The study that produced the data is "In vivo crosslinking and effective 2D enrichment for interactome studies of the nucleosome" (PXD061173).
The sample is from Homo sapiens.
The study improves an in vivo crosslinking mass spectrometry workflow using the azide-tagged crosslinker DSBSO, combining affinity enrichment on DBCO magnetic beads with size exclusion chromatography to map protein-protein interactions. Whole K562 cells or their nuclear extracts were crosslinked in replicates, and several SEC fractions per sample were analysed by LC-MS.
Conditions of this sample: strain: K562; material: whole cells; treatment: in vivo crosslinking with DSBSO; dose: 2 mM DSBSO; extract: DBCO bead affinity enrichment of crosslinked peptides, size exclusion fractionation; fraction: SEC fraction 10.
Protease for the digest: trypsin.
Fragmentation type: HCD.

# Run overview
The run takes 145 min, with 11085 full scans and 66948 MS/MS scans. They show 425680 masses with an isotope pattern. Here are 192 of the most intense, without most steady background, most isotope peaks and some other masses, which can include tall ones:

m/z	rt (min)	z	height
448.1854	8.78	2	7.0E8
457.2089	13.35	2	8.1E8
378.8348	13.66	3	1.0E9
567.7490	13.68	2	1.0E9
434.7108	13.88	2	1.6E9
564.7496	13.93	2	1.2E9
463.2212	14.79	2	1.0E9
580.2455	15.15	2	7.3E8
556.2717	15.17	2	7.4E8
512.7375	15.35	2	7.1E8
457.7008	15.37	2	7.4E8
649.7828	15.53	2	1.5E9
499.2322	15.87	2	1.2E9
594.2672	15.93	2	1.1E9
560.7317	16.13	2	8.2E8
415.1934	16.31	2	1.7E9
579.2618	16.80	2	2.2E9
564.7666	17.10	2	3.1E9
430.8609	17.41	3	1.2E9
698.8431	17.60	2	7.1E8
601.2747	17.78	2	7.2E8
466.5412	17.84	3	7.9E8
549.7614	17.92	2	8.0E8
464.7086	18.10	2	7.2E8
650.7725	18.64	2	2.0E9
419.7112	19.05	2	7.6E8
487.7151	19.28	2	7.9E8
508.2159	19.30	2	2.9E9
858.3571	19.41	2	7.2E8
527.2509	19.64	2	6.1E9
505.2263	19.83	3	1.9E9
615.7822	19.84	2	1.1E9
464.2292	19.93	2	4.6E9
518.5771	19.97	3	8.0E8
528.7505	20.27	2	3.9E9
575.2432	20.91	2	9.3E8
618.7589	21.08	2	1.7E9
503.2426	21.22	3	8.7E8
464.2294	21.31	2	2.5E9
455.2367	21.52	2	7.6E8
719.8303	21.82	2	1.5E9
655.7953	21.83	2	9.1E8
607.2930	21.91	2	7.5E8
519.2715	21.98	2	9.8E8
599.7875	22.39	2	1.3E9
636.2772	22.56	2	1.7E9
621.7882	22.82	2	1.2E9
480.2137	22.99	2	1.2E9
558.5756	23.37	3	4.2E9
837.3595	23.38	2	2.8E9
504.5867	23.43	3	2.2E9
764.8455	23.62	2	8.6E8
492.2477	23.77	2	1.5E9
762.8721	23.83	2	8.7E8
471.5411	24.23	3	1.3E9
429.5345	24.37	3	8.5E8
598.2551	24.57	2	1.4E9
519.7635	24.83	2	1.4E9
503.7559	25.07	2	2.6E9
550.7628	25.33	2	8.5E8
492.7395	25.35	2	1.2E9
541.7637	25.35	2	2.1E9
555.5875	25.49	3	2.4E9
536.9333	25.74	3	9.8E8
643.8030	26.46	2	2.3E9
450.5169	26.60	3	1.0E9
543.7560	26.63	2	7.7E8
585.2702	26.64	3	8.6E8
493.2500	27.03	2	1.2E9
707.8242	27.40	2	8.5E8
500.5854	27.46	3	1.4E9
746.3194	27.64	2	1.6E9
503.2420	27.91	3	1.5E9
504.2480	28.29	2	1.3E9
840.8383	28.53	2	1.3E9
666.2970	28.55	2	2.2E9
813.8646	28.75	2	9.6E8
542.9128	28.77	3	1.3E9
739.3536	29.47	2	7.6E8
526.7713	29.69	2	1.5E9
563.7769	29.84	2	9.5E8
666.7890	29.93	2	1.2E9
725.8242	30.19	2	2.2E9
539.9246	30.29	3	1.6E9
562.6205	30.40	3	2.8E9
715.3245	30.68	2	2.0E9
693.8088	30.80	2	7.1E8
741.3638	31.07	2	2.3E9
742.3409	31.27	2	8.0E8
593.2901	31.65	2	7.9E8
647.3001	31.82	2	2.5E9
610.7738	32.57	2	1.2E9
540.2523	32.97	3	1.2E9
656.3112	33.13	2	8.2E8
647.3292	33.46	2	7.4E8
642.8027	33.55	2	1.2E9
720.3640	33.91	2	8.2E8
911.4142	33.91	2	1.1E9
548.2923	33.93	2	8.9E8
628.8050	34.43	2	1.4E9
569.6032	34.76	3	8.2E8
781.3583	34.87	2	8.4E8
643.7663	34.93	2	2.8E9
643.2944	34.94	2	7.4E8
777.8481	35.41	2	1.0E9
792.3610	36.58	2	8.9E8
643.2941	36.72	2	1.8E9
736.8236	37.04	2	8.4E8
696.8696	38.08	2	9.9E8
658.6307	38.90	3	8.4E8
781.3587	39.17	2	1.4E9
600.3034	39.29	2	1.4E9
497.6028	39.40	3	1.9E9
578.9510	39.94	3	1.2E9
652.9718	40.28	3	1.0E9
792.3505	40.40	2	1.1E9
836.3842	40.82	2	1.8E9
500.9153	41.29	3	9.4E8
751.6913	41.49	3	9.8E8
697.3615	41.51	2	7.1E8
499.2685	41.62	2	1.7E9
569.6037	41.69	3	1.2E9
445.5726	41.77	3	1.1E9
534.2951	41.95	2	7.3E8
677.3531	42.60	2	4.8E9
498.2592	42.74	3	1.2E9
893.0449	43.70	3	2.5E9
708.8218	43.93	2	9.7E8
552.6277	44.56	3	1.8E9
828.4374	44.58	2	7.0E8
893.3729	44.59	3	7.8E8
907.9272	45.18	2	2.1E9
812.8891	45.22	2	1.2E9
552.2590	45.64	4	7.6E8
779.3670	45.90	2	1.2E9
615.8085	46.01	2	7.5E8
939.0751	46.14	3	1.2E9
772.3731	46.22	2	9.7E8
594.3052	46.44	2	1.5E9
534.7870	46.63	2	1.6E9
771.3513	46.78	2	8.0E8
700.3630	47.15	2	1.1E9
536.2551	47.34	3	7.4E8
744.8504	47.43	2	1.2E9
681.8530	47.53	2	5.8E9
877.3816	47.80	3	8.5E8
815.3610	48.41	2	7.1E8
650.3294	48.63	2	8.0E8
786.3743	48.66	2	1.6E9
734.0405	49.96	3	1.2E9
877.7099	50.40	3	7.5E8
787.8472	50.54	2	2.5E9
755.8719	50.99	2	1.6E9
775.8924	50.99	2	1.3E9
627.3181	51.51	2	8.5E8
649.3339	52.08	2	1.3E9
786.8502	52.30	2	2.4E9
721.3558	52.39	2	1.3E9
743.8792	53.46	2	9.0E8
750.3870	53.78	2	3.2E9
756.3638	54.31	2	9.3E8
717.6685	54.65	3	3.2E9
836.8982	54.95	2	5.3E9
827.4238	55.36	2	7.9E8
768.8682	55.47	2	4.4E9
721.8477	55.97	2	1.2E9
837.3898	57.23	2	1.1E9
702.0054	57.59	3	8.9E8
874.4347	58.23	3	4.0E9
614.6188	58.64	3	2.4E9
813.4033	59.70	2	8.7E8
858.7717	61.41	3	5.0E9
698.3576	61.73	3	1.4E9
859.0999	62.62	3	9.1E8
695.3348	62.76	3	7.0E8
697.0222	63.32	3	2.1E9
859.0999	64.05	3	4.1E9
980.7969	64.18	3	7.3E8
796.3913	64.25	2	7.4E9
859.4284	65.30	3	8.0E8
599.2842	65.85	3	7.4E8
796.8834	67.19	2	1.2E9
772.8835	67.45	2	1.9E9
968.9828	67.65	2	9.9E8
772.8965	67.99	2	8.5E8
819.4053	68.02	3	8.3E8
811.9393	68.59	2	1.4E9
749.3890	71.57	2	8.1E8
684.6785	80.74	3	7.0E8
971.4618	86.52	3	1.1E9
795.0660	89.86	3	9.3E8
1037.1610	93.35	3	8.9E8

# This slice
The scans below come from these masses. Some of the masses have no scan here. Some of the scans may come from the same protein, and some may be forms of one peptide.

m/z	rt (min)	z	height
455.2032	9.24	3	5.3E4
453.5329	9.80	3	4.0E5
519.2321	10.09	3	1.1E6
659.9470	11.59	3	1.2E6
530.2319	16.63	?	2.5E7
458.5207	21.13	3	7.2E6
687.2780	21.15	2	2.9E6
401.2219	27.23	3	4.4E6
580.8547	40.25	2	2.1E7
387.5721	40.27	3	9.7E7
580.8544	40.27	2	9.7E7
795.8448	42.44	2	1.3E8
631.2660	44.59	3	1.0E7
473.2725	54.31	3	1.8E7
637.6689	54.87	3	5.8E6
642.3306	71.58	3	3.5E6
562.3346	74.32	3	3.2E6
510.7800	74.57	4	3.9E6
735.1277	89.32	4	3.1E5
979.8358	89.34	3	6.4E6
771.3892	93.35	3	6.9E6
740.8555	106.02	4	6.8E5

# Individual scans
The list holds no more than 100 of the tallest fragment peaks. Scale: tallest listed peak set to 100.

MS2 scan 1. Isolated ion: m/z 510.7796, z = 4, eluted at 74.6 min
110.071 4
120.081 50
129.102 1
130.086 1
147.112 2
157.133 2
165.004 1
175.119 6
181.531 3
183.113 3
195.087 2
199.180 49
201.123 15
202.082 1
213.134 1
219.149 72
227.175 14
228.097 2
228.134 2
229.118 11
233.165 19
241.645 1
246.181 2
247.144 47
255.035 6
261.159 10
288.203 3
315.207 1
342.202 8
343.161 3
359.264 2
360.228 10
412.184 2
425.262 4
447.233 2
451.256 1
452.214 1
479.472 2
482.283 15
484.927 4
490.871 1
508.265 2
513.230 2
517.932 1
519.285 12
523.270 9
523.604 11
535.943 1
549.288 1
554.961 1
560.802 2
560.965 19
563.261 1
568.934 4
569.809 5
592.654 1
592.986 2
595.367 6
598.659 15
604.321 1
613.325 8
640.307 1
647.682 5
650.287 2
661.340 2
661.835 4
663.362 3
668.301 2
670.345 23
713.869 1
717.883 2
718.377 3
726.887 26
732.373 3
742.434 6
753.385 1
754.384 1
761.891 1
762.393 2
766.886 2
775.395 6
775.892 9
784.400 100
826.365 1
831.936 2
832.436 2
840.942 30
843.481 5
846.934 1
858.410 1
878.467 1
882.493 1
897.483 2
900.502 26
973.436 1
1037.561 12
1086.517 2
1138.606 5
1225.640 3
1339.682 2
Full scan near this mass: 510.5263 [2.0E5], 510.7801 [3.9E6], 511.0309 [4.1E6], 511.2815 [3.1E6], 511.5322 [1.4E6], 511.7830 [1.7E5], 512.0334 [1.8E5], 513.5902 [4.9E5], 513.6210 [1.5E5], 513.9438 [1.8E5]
Marked peaks: immonium H 110.071, immonium F 120.081, y1 175.119, int. HG 195.087, int. LI-28 199.180, int. ID-28 201.123, int. NS 202.082, y3^2 213.134, a2 219.149, int. LI 227.175, int. LN 228.134, int. ID 229.118, int. FL-28 233.165, y4^2 241.645, b2 247.144, int. FL 261.159, y2 288.203, int. LID 342.202, int. DLN 343.161, b3 360.228, y3 425.262, y12^3 447.233, y4 482.283, y13^3 484.927, y9^2 519.285, y14^3 523.270, y14^3 iso1 523.604, y10-18^2 560.802, y15^3 560.965, y10^2 569.809, y5 595.367, y16^3 598.659, y11-18^2 604.321, y11^2 613.325, y17^3 647.682, y12-18^2 661.340, y12-17^2 661.835, y12^2 670.345, y13-18^2 717.883, y13-17^2 718.377, y13^2 726.887, y6 742.434, y14-18^2 775.395, y14-17^2 775.892, y14^2 784.400, y15-18^2 831.936, y15-17^2 832.436, y15^2 840.942, y7 843.481, y8-18 882.493, y16^2 897.483, y8 900.502, y9 1037.561, y10 1138.606, y11 1225.640, y12 1339.682
Potential peptides: {"VFLIDLNSTHGTFLGHIR": 0.99}
Protein: Nuclear inhibitor of protein phosphatase 1 (PPP1R8, Q12972)

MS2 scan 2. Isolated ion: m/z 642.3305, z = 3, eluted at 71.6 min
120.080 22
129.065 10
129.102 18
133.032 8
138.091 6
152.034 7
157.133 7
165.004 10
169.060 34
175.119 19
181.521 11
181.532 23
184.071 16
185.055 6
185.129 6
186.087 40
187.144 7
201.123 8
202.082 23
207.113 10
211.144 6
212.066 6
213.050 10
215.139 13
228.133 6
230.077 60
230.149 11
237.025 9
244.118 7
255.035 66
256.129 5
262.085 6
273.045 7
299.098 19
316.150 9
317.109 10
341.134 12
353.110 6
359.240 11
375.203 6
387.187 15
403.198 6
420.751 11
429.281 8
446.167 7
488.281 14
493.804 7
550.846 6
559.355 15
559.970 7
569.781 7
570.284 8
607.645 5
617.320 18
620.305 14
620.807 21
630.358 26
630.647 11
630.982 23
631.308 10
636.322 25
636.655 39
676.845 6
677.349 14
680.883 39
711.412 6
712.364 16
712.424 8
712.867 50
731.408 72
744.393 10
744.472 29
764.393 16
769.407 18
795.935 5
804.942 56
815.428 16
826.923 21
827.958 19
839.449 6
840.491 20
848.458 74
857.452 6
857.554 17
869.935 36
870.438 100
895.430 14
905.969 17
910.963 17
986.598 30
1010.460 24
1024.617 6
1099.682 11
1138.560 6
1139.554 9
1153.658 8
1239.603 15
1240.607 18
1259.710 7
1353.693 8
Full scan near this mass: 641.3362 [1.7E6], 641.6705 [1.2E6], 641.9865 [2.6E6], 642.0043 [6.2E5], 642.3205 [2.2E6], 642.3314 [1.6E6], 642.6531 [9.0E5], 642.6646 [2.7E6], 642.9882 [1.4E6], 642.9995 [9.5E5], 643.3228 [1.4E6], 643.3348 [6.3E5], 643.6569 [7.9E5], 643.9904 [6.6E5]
Marked peaks: immonium F 120.080, y1 175.119, a2 202.082, b2-18 212.066, b2-17 213.050, b2 230.077, b3-18 299.098, b3 317.109, y3 359.240, y8^2 429.281, b4-18 446.167, y9^2 493.804, y5 559.355, y11^2 630.358, parent-18^3 636.322, parent-17^3 636.655, y12^2 680.883, y13^2 731.408, y7 744.472, y14-18^2 795.935, y14^2 804.942, y15-18^2 839.449, y15^2 848.458, y8 857.554, y16^2 905.969, y9 986.598, y10 1099.682, y11 1259.710
Potential peptides: {"NDSFTTC(cam)IELGKSLLAR": 0.99}
Protein: Spectrin beta chain, non-erythrocytic 1 (SPTBN1, Q01082)

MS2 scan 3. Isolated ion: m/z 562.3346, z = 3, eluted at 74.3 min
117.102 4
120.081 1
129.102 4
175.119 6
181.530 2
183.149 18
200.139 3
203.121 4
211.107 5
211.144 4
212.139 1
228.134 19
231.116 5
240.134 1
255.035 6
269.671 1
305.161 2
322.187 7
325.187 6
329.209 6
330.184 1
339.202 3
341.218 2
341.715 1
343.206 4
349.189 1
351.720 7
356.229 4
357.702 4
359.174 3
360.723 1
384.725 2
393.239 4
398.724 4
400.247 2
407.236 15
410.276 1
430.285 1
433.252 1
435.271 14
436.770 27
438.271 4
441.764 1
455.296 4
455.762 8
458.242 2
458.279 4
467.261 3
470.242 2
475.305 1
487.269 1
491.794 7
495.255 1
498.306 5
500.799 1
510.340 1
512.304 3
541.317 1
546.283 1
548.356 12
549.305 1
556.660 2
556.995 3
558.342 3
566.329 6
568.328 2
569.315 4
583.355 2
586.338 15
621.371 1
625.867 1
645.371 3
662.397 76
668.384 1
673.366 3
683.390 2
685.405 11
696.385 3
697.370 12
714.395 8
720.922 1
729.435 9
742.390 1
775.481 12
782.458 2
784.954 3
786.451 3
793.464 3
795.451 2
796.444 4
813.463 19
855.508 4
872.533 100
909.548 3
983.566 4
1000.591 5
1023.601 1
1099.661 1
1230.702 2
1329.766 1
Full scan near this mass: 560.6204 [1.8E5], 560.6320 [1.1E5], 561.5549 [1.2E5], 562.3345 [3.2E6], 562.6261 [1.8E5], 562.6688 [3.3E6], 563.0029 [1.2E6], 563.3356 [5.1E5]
Marked peaks: immonium F 120.081, y1 175.119, int. PI-28 183.149, a2 200.139, int. VM-28 203.121, b2-17 211.107, int. PI 211.144, b2 228.134, int. VM 231.116, y2-17 305.161, y2 322.187, int. VQP 325.187, int. VMV 330.184, b3-17 339.202, int. INL 341.218, b6^2 343.206, b3 356.229, int. MVQ 359.174, b7-17^2 398.724, b7^2 407.236, y3 435.271, y7^2 436.770, b4-17 438.271, b4 455.296, b8^2 455.762, int. VMVQ 458.242, int. KVMV 458.279, int. QKVM 487.269, y8^2 500.799, b9^2 512.304, y4 548.356, parent-17^3 556.660, parent-17^3 iso1 556.995, a5 558.342, b5-18 568.328, b5 586.338, b11^2 625.867, y5-17 645.371, y5 662.397, b6-17 668.384, b6 685.405, y12-17^2 720.922, y12^2 729.435, y6 775.481, y13-17^2 784.954, y13^2 793.464, b7-18 795.451, b7-17 796.444, b7 813.463, y7-17 855.508, y7 872.533, y8-17 983.566, y8 1000.591, b9 1023.601, y9 1099.661, y10 1230.702, y11 1329.766
Potential peptides: {"VQKVMVQPINLIFR": 0.99}
Protein: Small nuclear ribonucleoprotein E (SNRPE, P62304)

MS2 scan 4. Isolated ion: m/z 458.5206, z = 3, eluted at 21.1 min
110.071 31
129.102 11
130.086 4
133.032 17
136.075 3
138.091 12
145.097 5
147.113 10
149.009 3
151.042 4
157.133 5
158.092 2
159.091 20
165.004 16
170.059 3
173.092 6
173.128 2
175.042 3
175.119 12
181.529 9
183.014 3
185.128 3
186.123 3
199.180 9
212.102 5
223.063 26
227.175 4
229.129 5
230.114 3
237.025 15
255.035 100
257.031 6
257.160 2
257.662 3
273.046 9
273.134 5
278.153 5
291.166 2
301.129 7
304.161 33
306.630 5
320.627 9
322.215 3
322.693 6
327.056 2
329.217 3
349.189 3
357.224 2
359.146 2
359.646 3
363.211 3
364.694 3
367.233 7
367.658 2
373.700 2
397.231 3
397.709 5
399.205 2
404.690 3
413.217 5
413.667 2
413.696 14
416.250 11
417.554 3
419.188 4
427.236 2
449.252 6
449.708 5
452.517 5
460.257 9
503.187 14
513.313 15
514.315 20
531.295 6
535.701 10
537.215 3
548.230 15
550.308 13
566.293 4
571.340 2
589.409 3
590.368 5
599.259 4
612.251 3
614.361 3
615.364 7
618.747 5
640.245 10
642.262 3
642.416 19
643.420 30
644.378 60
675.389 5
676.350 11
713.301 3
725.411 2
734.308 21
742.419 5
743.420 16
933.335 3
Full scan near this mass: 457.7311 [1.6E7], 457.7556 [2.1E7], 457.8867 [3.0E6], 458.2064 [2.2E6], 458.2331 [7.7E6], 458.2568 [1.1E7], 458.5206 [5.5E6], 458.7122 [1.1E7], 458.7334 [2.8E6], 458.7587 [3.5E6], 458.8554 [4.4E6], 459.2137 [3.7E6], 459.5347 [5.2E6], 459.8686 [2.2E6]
Marked peaks: immonium H 110.071, immonium Y 136.075, y1-17 158.092, immonium W 159.091, y1 175.119, a2 273.134, b2 301.129, y2 304.161, b5^2 320.627, y5-17^2 359.146, y5^2 367.658, b6^2 413.667, y3 419.188, parent-18^3 452.517, b4 503.187, b8^2 535.701, y8^2 537.215, y4 548.230, a5 612.251, y9^2 618.747, b5 640.245, y5 734.308
Potential peptides: {"HYSDHWEDER": 0.99}
Protein: Histone-lysine N-methyltransferase SETD2 (SETD2, Q9BYW2)

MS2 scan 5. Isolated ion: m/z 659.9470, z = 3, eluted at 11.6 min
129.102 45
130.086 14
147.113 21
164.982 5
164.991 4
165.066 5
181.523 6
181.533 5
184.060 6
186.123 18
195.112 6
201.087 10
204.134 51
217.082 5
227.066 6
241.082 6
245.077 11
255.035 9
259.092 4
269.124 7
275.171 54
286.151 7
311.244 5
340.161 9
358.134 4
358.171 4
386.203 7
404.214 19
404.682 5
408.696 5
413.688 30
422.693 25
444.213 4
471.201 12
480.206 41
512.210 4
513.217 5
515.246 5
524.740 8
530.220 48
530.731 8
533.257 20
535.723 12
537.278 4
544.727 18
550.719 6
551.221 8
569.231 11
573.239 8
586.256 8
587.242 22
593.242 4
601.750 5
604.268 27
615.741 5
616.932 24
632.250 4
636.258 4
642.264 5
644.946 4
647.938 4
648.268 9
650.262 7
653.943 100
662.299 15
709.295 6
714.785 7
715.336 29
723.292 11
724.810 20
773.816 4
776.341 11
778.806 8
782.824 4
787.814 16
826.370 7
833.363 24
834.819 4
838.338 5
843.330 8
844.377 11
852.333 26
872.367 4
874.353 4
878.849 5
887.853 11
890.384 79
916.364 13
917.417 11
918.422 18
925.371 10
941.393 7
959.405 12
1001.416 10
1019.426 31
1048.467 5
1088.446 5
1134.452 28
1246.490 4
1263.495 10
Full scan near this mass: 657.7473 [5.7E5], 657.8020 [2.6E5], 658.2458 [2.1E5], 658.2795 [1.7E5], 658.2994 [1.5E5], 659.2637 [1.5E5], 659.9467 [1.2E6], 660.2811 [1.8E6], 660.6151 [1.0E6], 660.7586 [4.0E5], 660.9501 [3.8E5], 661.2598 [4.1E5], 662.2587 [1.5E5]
Marked peaks: y1-18 129.102, y1-17 130.086, y1 147.113, y2-18 186.123, int. EA 201.087, y2 204.134, int. ED-28 217.082, int. ED-18 227.066, int. EE-18 241.082, int. ED 245.077, int. EE 259.092, b2-17 269.124, y3 275.171, b2 286.151, int. EGGN 358.134, b6^2 358.171, y4-18 386.203, y4 404.214, b7-18^2 413.688, b7^2 422.693, b8-18^2 471.201, b8^2 480.206, b4-18 512.210, y5-18 515.246, b4 530.220, y5 533.257, b9-18^2 535.723, b9^2 544.727, b5-18 569.231, b10^2 573.239, b5 587.242, b11^2 601.750, y17^3 616.932, y12^2 632.250, b12-17^2 650.262, parent-18^3 653.943, y6 662.299, b13-17^2 714.785, b6 715.336, b13^2 723.292, y14^2 724.810, y15-17^2 773.816, y7 776.341, b14-18^2 778.806, b14^2 787.814, b7-18 826.370, y8 833.363, y16-17^2 838.338, b15-18^2 843.330, b7 844.377, b15^2 852.333, y9-18 872.367, b16-18^2 878.849, b16^2 887.853, y9 890.384, b17^2 916.364, b8-18 941.393, b8 959.405, y10-18 1001.416, y10 1019.426, b9 1088.446, y11 1134.452, y12 1263.495
Potential peptides: {"EREDGKEDEGGNEEEAGK": 0.99}
Protein: High mobility group nucleosome-binding domain-containing protein 5 (HMGN5, P82970)

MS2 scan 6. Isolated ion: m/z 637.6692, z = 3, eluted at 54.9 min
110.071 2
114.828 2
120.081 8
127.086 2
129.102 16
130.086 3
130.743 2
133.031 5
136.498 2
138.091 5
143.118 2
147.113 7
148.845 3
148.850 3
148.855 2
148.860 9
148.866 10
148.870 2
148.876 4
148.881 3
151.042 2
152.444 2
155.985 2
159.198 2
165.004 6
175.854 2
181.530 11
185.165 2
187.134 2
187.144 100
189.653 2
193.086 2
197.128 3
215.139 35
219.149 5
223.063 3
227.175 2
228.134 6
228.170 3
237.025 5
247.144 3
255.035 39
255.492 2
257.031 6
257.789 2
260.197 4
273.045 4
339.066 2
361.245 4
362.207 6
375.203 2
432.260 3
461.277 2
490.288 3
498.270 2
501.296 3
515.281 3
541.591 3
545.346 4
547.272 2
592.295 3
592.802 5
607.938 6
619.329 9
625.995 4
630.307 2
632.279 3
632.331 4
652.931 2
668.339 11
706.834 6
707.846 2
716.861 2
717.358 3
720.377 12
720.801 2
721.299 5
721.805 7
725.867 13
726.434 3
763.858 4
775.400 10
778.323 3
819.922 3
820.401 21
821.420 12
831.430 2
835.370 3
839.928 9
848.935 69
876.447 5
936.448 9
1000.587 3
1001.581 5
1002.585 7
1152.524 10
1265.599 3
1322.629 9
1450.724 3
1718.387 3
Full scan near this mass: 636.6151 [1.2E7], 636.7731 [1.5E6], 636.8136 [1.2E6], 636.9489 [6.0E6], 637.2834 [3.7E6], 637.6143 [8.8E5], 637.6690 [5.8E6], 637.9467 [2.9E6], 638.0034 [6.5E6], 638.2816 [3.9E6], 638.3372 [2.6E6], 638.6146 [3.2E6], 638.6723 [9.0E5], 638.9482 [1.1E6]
Marked peaks: immonium F 120.081, y1-18 129.102, y1-17 130.086, y1 147.113, a2 187.144, b2-18 197.128, b2 215.139, int. FV-28 219.149, int. VK 228.170, int. FV 247.144, y2 260.197, y3 361.245, b3 362.207, int. FVKG 432.260, b4 461.277, y4 490.288, y5 619.329, y13-18^2 716.861, y13-17^2 717.358, y6 720.377, y13^2 725.867, y14^2 775.400, y7 821.420, y15-18^2 839.928, y15^2 848.935, y8 936.448, y10 1152.524, y11 1265.599, y12 1322.629, y13 1450.724
Potential peptides: {"TLFVKGLSEDTTEETLK": 0.99}
Protein: Nucleolin (NCL, P19338)

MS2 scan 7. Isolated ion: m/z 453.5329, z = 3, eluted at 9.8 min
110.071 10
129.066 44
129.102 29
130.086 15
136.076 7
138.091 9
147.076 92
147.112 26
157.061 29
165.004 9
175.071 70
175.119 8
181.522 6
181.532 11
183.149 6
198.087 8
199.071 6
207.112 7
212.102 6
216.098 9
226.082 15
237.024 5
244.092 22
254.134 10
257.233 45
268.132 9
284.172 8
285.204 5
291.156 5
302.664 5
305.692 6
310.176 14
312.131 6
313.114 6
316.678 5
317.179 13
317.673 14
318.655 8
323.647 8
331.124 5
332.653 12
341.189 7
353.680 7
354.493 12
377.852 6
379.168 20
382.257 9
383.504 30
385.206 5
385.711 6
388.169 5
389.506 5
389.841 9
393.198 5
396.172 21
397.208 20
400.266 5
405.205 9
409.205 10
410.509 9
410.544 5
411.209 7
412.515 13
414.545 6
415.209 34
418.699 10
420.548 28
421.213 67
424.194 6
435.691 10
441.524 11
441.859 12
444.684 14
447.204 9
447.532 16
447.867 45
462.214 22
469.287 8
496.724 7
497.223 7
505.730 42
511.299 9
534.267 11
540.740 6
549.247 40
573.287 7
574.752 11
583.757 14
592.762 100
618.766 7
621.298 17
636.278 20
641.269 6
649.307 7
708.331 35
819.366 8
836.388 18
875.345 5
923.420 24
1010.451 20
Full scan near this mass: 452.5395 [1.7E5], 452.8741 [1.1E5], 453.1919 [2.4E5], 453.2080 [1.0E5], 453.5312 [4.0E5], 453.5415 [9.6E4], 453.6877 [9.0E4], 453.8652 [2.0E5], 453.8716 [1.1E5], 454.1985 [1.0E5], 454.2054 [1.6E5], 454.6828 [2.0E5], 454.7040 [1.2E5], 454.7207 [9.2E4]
Marked peaks: immonium H 110.071, y1-18 129.102, y1-17 130.086, immonium Y 136.076, a2 147.076, y1 147.112, b2-18 157.061, b2 175.071, int. SQ-18 198.087, int. SQ 216.098, b3-18 244.092, y2 310.176, int. SSH 312.131, b4-18 331.124, y3 397.208, y7^2 418.699, parent-18^3 447.532, y8^2 462.214, y9-18^2 496.724, y9-18^2 iso1 497.223, y9^2 505.730, y4 534.267, y10^2 549.247, y11-18^2 583.757, y11^2 592.762, y5 621.298, y12^2 636.278, y6 708.331, y7-17 819.366, y7 836.388, y8 923.420, y9 1010.451
Potential peptides: {"SSSSSSQSSHSYK": 0.99}
Protein: Thyroid hormone receptor-associated protein 3 (THRAP3, Q9Y2W1)

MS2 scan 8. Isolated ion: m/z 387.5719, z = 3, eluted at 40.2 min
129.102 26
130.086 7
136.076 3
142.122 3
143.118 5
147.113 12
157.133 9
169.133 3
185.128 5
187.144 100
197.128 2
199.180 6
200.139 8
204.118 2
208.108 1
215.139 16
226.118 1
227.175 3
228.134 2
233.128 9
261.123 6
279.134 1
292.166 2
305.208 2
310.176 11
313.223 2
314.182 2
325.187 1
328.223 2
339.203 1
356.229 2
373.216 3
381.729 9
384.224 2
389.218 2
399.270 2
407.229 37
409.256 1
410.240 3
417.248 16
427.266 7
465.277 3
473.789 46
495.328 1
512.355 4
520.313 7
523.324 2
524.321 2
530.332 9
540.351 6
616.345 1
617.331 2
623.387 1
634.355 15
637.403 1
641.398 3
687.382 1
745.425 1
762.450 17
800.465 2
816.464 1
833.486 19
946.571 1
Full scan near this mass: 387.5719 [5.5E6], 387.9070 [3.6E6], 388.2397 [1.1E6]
Marked peaks: y1-18 129.102, y1-17 130.086, immonium Y 136.076, y1 147.113, int. LA-28 157.133, int. LA 185.128, a2 187.144, b2-18 197.128, int. LL-28 199.180, int. AK 200.139, y3^2 204.118, b2 215.139, int. LL 227.175, int. NL 228.134, int. PY-28 233.128, int. PY 261.123, y2-18 292.166, y2 310.176, int. LAK 313.223, int. AKN 314.182, int. NLP 325.187, b3 328.223, int. KNL 356.229, y6-17^2 373.216, y6^2 381.729, y3-18 389.218, y3 407.229, y7^2 417.248, int. LAKN 427.266, y8-17^2 465.277, y8^2 473.789, y4 520.313, y9^2 530.332, y5-17 617.331, b6-18 623.387, y5 634.355, b6 641.398, y6-17 745.425, y6 762.450, y7-17 816.464, y7 833.486, y8 946.571
Potential peptides: {"TLLAKNLPYK": 0.99}
Protein: Nucleolin (NCL, P19338)

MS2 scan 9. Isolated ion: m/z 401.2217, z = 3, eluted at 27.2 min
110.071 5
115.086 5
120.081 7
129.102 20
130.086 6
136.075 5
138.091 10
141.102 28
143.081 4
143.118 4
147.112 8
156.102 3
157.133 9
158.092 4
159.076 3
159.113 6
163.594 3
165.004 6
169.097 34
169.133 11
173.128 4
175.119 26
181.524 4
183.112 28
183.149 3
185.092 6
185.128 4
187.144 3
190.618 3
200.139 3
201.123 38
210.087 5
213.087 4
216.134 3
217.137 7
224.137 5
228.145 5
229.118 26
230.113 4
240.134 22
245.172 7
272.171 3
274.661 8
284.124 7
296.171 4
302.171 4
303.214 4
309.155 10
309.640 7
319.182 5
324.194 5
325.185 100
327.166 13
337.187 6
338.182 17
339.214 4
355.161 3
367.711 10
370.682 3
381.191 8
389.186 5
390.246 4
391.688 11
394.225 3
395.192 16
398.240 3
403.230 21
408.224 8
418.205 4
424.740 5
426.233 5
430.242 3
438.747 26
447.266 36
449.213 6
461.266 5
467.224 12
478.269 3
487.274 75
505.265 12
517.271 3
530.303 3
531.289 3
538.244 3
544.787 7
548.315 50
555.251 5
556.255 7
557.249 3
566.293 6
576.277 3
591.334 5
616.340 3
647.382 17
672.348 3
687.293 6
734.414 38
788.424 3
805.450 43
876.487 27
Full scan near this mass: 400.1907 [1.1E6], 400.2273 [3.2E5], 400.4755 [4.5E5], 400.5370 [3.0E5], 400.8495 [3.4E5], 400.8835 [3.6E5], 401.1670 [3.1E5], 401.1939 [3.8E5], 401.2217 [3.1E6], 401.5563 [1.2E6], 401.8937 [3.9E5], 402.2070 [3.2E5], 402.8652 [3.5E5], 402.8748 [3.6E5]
Marked peaks: int. AA-28 115.086, int. PA-28 141.102, int. AA 143.081, y1-17 158.092, int. AS 159.076, int. PA 169.097, y1 175.119, int. DP-28 185.092, a2 201.123, int. DP 213.087, int. SK 216.134, y4^2 224.137, b2 229.118, int. AAS 230.113, int. PAA 240.134, y5^2 274.661, int. DPA 284.124, y2 303.214, y6^2 324.194, y10^3 325.185, int. PAAS 327.166, int. DPAA 355.161, y7^2 367.711, y3 390.246, y8-18^2 394.225, y8^2 403.230, int. PAASV 426.233, y4-17 430.242, y9^2 438.747, y4 447.266, y10-18^2 478.269, y10^2 487.274, b11-18^2 505.265, y5-18 530.303, y5-17 531.289, y11^2 544.787, y5 548.315, y6 647.382, y7 734.414, y8-17 788.424, y8 805.450, y9 876.487
Potential peptides: {"LDPAASVTGSKR": 0.99}
Protein: Proliferation marker protein Ki-67 (MKI67, P46013)

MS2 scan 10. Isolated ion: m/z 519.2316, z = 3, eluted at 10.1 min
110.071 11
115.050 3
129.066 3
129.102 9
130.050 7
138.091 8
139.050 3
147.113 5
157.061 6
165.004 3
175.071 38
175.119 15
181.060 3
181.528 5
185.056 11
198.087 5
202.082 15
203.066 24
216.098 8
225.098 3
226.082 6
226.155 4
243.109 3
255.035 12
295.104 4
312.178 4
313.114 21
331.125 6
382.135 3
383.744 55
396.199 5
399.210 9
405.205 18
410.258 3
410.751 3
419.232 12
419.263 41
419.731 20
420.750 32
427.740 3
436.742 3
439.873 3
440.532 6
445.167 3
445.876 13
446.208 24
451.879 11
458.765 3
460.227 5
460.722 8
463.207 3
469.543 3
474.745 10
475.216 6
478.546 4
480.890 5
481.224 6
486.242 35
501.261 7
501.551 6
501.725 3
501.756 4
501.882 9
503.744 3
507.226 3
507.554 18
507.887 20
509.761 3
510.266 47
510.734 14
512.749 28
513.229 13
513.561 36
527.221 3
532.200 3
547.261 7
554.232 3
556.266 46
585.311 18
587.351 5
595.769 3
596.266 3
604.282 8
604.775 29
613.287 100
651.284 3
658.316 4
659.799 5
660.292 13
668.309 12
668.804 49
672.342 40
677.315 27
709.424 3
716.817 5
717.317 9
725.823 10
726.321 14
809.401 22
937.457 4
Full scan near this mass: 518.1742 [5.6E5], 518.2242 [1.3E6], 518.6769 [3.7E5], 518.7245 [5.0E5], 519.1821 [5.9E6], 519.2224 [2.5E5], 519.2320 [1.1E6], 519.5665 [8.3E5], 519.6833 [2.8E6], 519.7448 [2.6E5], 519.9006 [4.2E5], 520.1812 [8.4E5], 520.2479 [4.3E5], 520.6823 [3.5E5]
Marked peaks: immonium H 110.071, a2 175.071, y1 175.119, b2-18 185.056, int. SQ-18 198.087, int. NS 202.082, b2 203.066, int. SQ 216.098, int. HS 225.098, int. QN 243.109, y2 312.178, b3-18 313.114, b3 331.125, y7-18^2 396.199, y3 399.210, y7^2 405.205, b4 445.167, y12^3 451.879, y8-18^2 460.227, y8-17^2 460.722, y13^3 480.890, y13^3 iso1 481.224, y4 486.242, y9-18^2 503.744, y9^2 512.749, parent-18^3 513.229, parent-17^3 513.561, b5 532.200, y10-18^2 547.261, y10^2 556.266, y5 585.311, y11-18^2 604.282, y11-17^2 604.775, y11^2 613.287, y12-18^2 668.309, y12-17^2 668.804, y6 672.342, y12^2 677.315, y7 809.401, y8 937.457
Potential peptides: {"DSQNSSQHSVSSHR": 0.99}
Protein: Membrane-associated guanylate kinase, WW and PDZ domain-containing protein 1 (MAGI1, Q96QZ7)

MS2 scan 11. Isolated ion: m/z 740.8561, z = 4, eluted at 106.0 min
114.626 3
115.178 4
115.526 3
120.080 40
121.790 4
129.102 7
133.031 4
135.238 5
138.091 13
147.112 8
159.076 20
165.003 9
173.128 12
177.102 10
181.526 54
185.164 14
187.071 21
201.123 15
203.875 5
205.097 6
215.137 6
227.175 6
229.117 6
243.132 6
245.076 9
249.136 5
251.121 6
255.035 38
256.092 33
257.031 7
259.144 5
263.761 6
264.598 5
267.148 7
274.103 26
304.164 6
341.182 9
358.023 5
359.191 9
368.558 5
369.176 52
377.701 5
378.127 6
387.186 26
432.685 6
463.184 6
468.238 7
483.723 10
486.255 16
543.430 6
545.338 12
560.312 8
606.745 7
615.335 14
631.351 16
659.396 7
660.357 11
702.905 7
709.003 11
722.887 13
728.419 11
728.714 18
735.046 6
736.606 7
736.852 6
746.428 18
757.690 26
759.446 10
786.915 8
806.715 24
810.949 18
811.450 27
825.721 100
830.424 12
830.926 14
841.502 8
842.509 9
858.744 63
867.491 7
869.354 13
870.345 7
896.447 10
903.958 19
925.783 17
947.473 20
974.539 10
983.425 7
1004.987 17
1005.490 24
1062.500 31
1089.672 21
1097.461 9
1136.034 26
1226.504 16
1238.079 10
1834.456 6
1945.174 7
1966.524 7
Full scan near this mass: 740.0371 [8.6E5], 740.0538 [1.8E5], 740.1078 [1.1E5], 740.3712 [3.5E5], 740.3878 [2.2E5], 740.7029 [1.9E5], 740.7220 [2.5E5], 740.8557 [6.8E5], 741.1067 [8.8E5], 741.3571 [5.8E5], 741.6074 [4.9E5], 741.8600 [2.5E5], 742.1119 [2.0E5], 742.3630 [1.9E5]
Marked peaks: immonium F 120.080, a2 159.076, int. SI-28 173.128, int. GF-28 177.102, b2 187.071, int. SI 201.123, int. GF 205.097, b3-18 256.092, b3 274.103, int. VGF 304.164, a4 359.191, b4-18 369.176, int. FDD 378.127, b4 387.186, b5 486.255, y5 560.312, y6 631.351, y20^3 757.690, y7 759.446, y14^2 786.915, y21^3 806.715, y22^3 825.721, y15^2 830.424, y15^2 iso1 830.926, y23^3 858.744, y24^3 896.447, y16^2 903.958, y17^2 947.473, y18^2 1004.987, y18^2 iso1 1005.490, y19^2 1062.500, y20^2 1136.034, y22^2 1238.079
Potential peptides: {"DASIVGFFDDSFSEAHSEFLKAASNLR": 0.99}
Protein: Protein disulfide-isomerase A3 (PDIA3, P30101)

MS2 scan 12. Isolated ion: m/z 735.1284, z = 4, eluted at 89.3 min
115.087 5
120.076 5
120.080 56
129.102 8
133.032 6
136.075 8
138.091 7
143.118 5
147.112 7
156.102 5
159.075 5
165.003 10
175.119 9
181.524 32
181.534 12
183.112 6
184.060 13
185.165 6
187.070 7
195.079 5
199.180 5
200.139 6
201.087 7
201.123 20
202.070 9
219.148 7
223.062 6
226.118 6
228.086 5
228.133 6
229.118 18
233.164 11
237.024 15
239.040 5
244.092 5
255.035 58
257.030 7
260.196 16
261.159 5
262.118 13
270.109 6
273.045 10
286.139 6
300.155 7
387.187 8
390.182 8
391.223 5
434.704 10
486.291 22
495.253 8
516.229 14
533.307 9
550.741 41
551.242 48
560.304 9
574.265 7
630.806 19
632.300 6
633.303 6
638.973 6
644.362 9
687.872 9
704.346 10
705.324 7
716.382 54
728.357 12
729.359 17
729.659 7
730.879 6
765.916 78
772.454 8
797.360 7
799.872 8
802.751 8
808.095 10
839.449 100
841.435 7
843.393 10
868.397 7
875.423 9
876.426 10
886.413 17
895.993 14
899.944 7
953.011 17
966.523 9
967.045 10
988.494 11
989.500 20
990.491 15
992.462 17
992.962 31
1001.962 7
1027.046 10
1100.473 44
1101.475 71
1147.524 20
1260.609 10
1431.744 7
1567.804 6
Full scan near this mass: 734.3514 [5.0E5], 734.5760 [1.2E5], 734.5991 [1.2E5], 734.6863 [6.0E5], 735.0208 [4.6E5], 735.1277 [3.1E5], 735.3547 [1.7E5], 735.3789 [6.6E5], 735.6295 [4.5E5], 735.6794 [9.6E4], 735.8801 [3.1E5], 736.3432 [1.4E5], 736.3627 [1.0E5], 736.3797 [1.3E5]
Marked peaks: immonium F 120.080, y1-18 129.102, y1 147.112, a2 201.123, b2 229.118, y2 260.196, b3 286.139, int. PTT 300.155, b4 387.187, y4 486.291, b5 516.229, int. PTTAFN 632.300, y6 644.362, y12^2 687.872, y13^2 716.382, parent-17^4 730.879, y14^2 765.916, y7 772.454, b8-18 797.360, y22^3 808.095, y15^2 839.449, b9-18 868.397, b9 886.413, y16^2 895.993, y17^2 953.011, b11 1147.524, b12 1260.609, y13 1431.744
Potential peptides: {"VEGTEPTTAFNLFVGNLNFNKSAPELK": 0.99}
Protein: Nucleolin (NCL, P19338)

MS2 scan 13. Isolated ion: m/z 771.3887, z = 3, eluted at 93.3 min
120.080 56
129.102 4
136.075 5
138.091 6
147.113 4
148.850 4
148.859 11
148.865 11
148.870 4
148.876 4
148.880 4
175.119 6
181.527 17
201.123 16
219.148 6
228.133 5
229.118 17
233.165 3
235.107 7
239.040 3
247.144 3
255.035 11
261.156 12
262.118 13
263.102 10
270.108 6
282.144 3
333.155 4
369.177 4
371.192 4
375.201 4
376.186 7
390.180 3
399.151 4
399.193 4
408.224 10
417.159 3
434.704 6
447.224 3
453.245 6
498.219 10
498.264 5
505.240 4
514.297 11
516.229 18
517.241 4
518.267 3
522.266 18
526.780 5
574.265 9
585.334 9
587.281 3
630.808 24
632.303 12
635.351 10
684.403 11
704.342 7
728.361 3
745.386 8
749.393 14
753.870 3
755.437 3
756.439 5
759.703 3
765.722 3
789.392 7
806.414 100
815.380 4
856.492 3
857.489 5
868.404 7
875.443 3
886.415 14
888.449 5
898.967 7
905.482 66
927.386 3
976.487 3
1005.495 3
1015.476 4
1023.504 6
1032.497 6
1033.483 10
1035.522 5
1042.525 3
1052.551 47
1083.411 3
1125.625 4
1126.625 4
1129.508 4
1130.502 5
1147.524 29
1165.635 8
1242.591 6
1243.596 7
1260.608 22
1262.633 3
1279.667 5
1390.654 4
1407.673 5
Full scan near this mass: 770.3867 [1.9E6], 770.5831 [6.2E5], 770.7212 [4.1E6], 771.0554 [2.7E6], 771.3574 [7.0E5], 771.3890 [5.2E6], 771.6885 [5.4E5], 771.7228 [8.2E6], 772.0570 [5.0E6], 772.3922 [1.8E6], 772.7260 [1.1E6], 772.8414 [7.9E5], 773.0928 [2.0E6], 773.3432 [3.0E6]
Relative to scan 12, the neutral mass is about 625.34 Da lighter. The peaks in common include that scan's b2, b5, b9, b11, b12 and y1. Shifted by that mass, divided by the ion's charge: scan 12's y12^2 to 375.201 (y6^2 here), y13 to 806.414 (y7 here), y14^2 to 453.245 (y8^2 here), y15^2 to 526.780 (y9^2 here).
Marked peaks: immonium F 120.080, y1-18 129.102, y1 147.113, a2 201.123, int. FV-28 219.148, int. NL 228.133, b2 229.118, int. FV 247.144, y2 261.156, int. FN 262.118, int. AFN 333.155, b4-18 369.177, int. PTTA 371.192, y6^2 375.201, y3 408.224, int. EGTE 417.159, y8^2 453.245, b5-18 498.219, y4-17 505.240, b5 516.229, y9-17^2 518.267, y4 522.266, y9^2 526.780, int. PTTAFN 632.303, y5 635.351, y6 749.393, y7-17 789.392, y7 806.414, b8 815.380, b9-18 868.404, b9 886.415, y8-17 888.449, y16^2 898.967, y8 905.482, y18-17^2 1005.495, b10-18 1015.476, b10 1033.483, y9-17 1035.522, y19^2 1042.525, y9 1052.551, b11-18 1129.508, b11-17 1130.502, b11 1147.524, y10 1165.635, b12-18 1242.591, b12-18 iso1 1243.596, b12 1260.608, y11 1279.667, b13-17 1390.654, b13 1407.673
Potential peptides: {"VEGTEPTTAFNLFVGNLNFNK": 0.99}
Protein: Nucleolin (NCL, P19338)

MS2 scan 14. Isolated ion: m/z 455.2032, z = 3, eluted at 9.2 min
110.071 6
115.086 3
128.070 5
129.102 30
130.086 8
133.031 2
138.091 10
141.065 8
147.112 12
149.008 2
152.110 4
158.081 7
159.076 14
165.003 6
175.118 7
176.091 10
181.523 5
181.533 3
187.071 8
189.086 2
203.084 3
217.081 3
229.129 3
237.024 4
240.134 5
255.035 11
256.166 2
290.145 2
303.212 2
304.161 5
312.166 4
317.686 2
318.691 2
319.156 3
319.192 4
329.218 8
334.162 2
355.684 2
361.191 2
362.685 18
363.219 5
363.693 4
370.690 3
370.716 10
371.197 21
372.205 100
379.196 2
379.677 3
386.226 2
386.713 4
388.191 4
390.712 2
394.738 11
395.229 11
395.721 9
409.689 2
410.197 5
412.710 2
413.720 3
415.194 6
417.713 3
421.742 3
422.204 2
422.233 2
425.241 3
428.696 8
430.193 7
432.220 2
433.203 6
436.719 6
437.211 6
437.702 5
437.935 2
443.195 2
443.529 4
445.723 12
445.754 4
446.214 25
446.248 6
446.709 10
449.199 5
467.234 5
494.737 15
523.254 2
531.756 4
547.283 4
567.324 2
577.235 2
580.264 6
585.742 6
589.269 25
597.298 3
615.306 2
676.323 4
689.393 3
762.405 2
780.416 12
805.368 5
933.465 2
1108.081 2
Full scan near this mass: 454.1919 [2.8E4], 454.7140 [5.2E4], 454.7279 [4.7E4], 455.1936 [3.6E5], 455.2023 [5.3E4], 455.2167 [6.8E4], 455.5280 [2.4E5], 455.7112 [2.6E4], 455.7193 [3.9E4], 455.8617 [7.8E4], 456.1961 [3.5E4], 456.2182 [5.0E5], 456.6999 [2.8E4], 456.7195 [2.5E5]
Marked peaks: y1-18 129.102, y1-17 130.086, y1 147.112, y2^2 152.110, a2 159.076, b2 187.071, y2 303.212, parent-18^3 449.199, y7^2 467.234, y8^2 531.756, y4 547.283, y9-18^2 580.264, y9^2 589.269, y5 676.323, y6 805.368, y7 933.465
Potential peptides: {"GEDEKEEEDRK": 0.99}
Protein: High mobility group nucleosome-binding domain-containing protein 5 (HMGN5, P82970)

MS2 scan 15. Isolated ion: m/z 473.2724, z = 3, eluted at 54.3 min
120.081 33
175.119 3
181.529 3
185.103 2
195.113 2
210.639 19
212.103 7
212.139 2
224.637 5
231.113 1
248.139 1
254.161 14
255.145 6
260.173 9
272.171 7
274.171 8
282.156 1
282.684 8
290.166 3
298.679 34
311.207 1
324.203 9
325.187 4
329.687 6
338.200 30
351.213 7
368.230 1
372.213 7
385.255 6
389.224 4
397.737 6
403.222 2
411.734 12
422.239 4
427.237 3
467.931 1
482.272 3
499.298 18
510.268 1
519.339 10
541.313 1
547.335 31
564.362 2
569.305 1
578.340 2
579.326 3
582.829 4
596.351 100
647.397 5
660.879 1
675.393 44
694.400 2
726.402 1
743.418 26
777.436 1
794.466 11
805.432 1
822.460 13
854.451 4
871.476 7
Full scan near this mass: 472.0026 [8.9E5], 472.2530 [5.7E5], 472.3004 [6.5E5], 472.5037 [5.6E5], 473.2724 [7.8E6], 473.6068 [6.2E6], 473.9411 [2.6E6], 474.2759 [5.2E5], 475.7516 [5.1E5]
Marked peaks: immonium F 120.081, y1 175.119, int. PP 195.113, int. PN 212.103, b4^2 224.637, b2 254.161, y2-17 255.145, y2 272.171, b5^2 274.171, y5-17^2 290.166, y5^2 298.679, int. PVQ 325.187, b6-17^2 329.687, b6^2 338.200, b3 351.213, y3-17 368.230, y6^2 372.213, y3 385.255, b7-17^2 403.222, b7^2 411.734, int. PPVQ 422.239, y4-17 482.272, y4 499.298, a5 519.339, b5 547.335, int. PPVQF 569.305, y5-17 579.326, y10^2 582.829, y5 596.351, a6 647.397, y11^2 660.879, b6 675.393, y6 743.418, a7 794.466, b7-17 805.432, b7 822.460, y7-17 854.451, y7 871.476
Potential peptides: {"PRPPVQFPNLPR": 0.99}
Protein: Protein DDI1 homolog 2 (DDI2, Q5TDH0)

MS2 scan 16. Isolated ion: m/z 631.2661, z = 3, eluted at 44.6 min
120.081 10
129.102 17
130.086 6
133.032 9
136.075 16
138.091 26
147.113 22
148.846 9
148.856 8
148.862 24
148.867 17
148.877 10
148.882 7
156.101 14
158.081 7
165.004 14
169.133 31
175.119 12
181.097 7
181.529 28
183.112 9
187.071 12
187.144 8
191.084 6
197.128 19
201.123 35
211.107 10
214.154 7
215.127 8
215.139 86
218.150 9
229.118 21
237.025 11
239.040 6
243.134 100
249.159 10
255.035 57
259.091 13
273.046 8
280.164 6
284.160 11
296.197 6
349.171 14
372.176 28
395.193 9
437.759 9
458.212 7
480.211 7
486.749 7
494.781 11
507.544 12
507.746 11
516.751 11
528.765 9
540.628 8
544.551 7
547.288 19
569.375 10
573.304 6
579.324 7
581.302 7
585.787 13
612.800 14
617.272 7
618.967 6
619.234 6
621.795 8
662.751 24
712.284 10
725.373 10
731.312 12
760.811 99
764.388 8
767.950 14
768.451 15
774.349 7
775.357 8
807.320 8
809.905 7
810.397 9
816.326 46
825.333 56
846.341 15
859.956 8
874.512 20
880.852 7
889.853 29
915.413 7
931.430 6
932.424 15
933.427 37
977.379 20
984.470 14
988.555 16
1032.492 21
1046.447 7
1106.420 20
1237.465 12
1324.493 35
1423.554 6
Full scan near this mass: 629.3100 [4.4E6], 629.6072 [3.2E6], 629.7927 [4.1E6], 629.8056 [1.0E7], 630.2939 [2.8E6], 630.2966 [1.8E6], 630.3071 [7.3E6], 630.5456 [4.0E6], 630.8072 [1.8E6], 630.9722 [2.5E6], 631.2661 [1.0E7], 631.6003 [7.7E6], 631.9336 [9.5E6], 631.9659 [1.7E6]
Marked peaks: y1-18 129.102, y1-17 130.086, y1 147.113, int. PV-28 169.133, int. PV 197.128, a2 215.139, b2 243.134, int. EE 259.091, int. PVS 284.160, y3 349.171, b3 372.176, y4 480.211, y13^3 507.544, y5 617.272, y10^2 619.234, y11^2 662.751, y12^2 712.284, y6 731.312, y13^2 760.811, b14-17^2 807.320, y14-18^2 816.326, y14^2 825.333, y7 846.341, y15-18^2 880.852, y15^2 889.853, b8 915.413, y8 977.379, b9 1046.447, y9 1106.420, y10 1237.465, y11 1324.493, y12 1423.554
Potential peptides: {"IEEPVSMEMDNHMSDK": 0.99}
Protein: Integrator complex subunit 3 (INTS3, Q68E01)

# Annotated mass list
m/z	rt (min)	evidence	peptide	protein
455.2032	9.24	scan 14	GEDEKEEEDRK	HMGN5
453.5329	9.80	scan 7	SSSSSSQSSHSYK	THRAP3
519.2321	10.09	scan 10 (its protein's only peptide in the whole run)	DSQNSSQHSVSSHR	MAGI1 (rests on one peptide)
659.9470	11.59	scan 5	EREDGKEDEGGNEEEAGK	HMGN5
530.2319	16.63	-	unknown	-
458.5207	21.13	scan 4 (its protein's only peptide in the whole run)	HYSDHWEDER	SETD2 (rests on one peptide)
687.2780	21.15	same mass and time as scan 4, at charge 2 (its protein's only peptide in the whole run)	HYSDHWEDER	SETD2 (rests on one peptide)
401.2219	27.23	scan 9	LDPAASVTGSKR	MKI67
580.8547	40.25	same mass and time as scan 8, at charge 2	TLLAKNLPYK	NCL
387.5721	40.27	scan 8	TLLAKNLPYK	NCL
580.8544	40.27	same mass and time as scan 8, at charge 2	TLLAKNLPYK	NCL
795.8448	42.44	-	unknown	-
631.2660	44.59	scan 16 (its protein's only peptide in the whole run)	IEEPVSMEMDNHMSDK	INTS3 (rests on one peptide)
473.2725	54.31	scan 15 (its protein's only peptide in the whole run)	PRPPVQFPNLPR	DDI2 (rests on one peptide)
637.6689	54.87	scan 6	TLFVKGLSEDTTEETLK	NCL
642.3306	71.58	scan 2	NDSFTTC(cam)IELGKSLLAR	SPTBN1
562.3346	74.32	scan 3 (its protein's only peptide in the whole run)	VQKVMVQPINLIFR	SNRPE (rests on one peptide)
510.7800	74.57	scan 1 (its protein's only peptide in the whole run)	VFLIDLNSTHGTFLGHIR	PPP1R8 (rests on one peptide)
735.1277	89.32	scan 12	VEGTEPTTAFNLFVGNLNFNKSAPELK	NCL
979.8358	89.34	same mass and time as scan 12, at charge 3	VEGTEPTTAFNLFVGNLNFNKSAPELK	NCL
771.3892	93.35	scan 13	VEGTEPTTAFNLFVGNLNFNK	NCL
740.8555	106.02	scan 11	DASIVGFFDDSFSEAHSEFLKAASNLR	PDIA3

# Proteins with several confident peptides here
- Scans 5 and 14: 2 peptides of High mobility group nucleosome-binding domain-containing protein 5 (HMGN5, P82970). These scans cover residues 193-203 and 234-251 of its 282 residues.
- Scans 6, 8, 12 and 13: 4 peptides of Nucleolin (NCL, P19338). These scans cover residues 298-324, 394-403 and 573-589 of its 710 residues.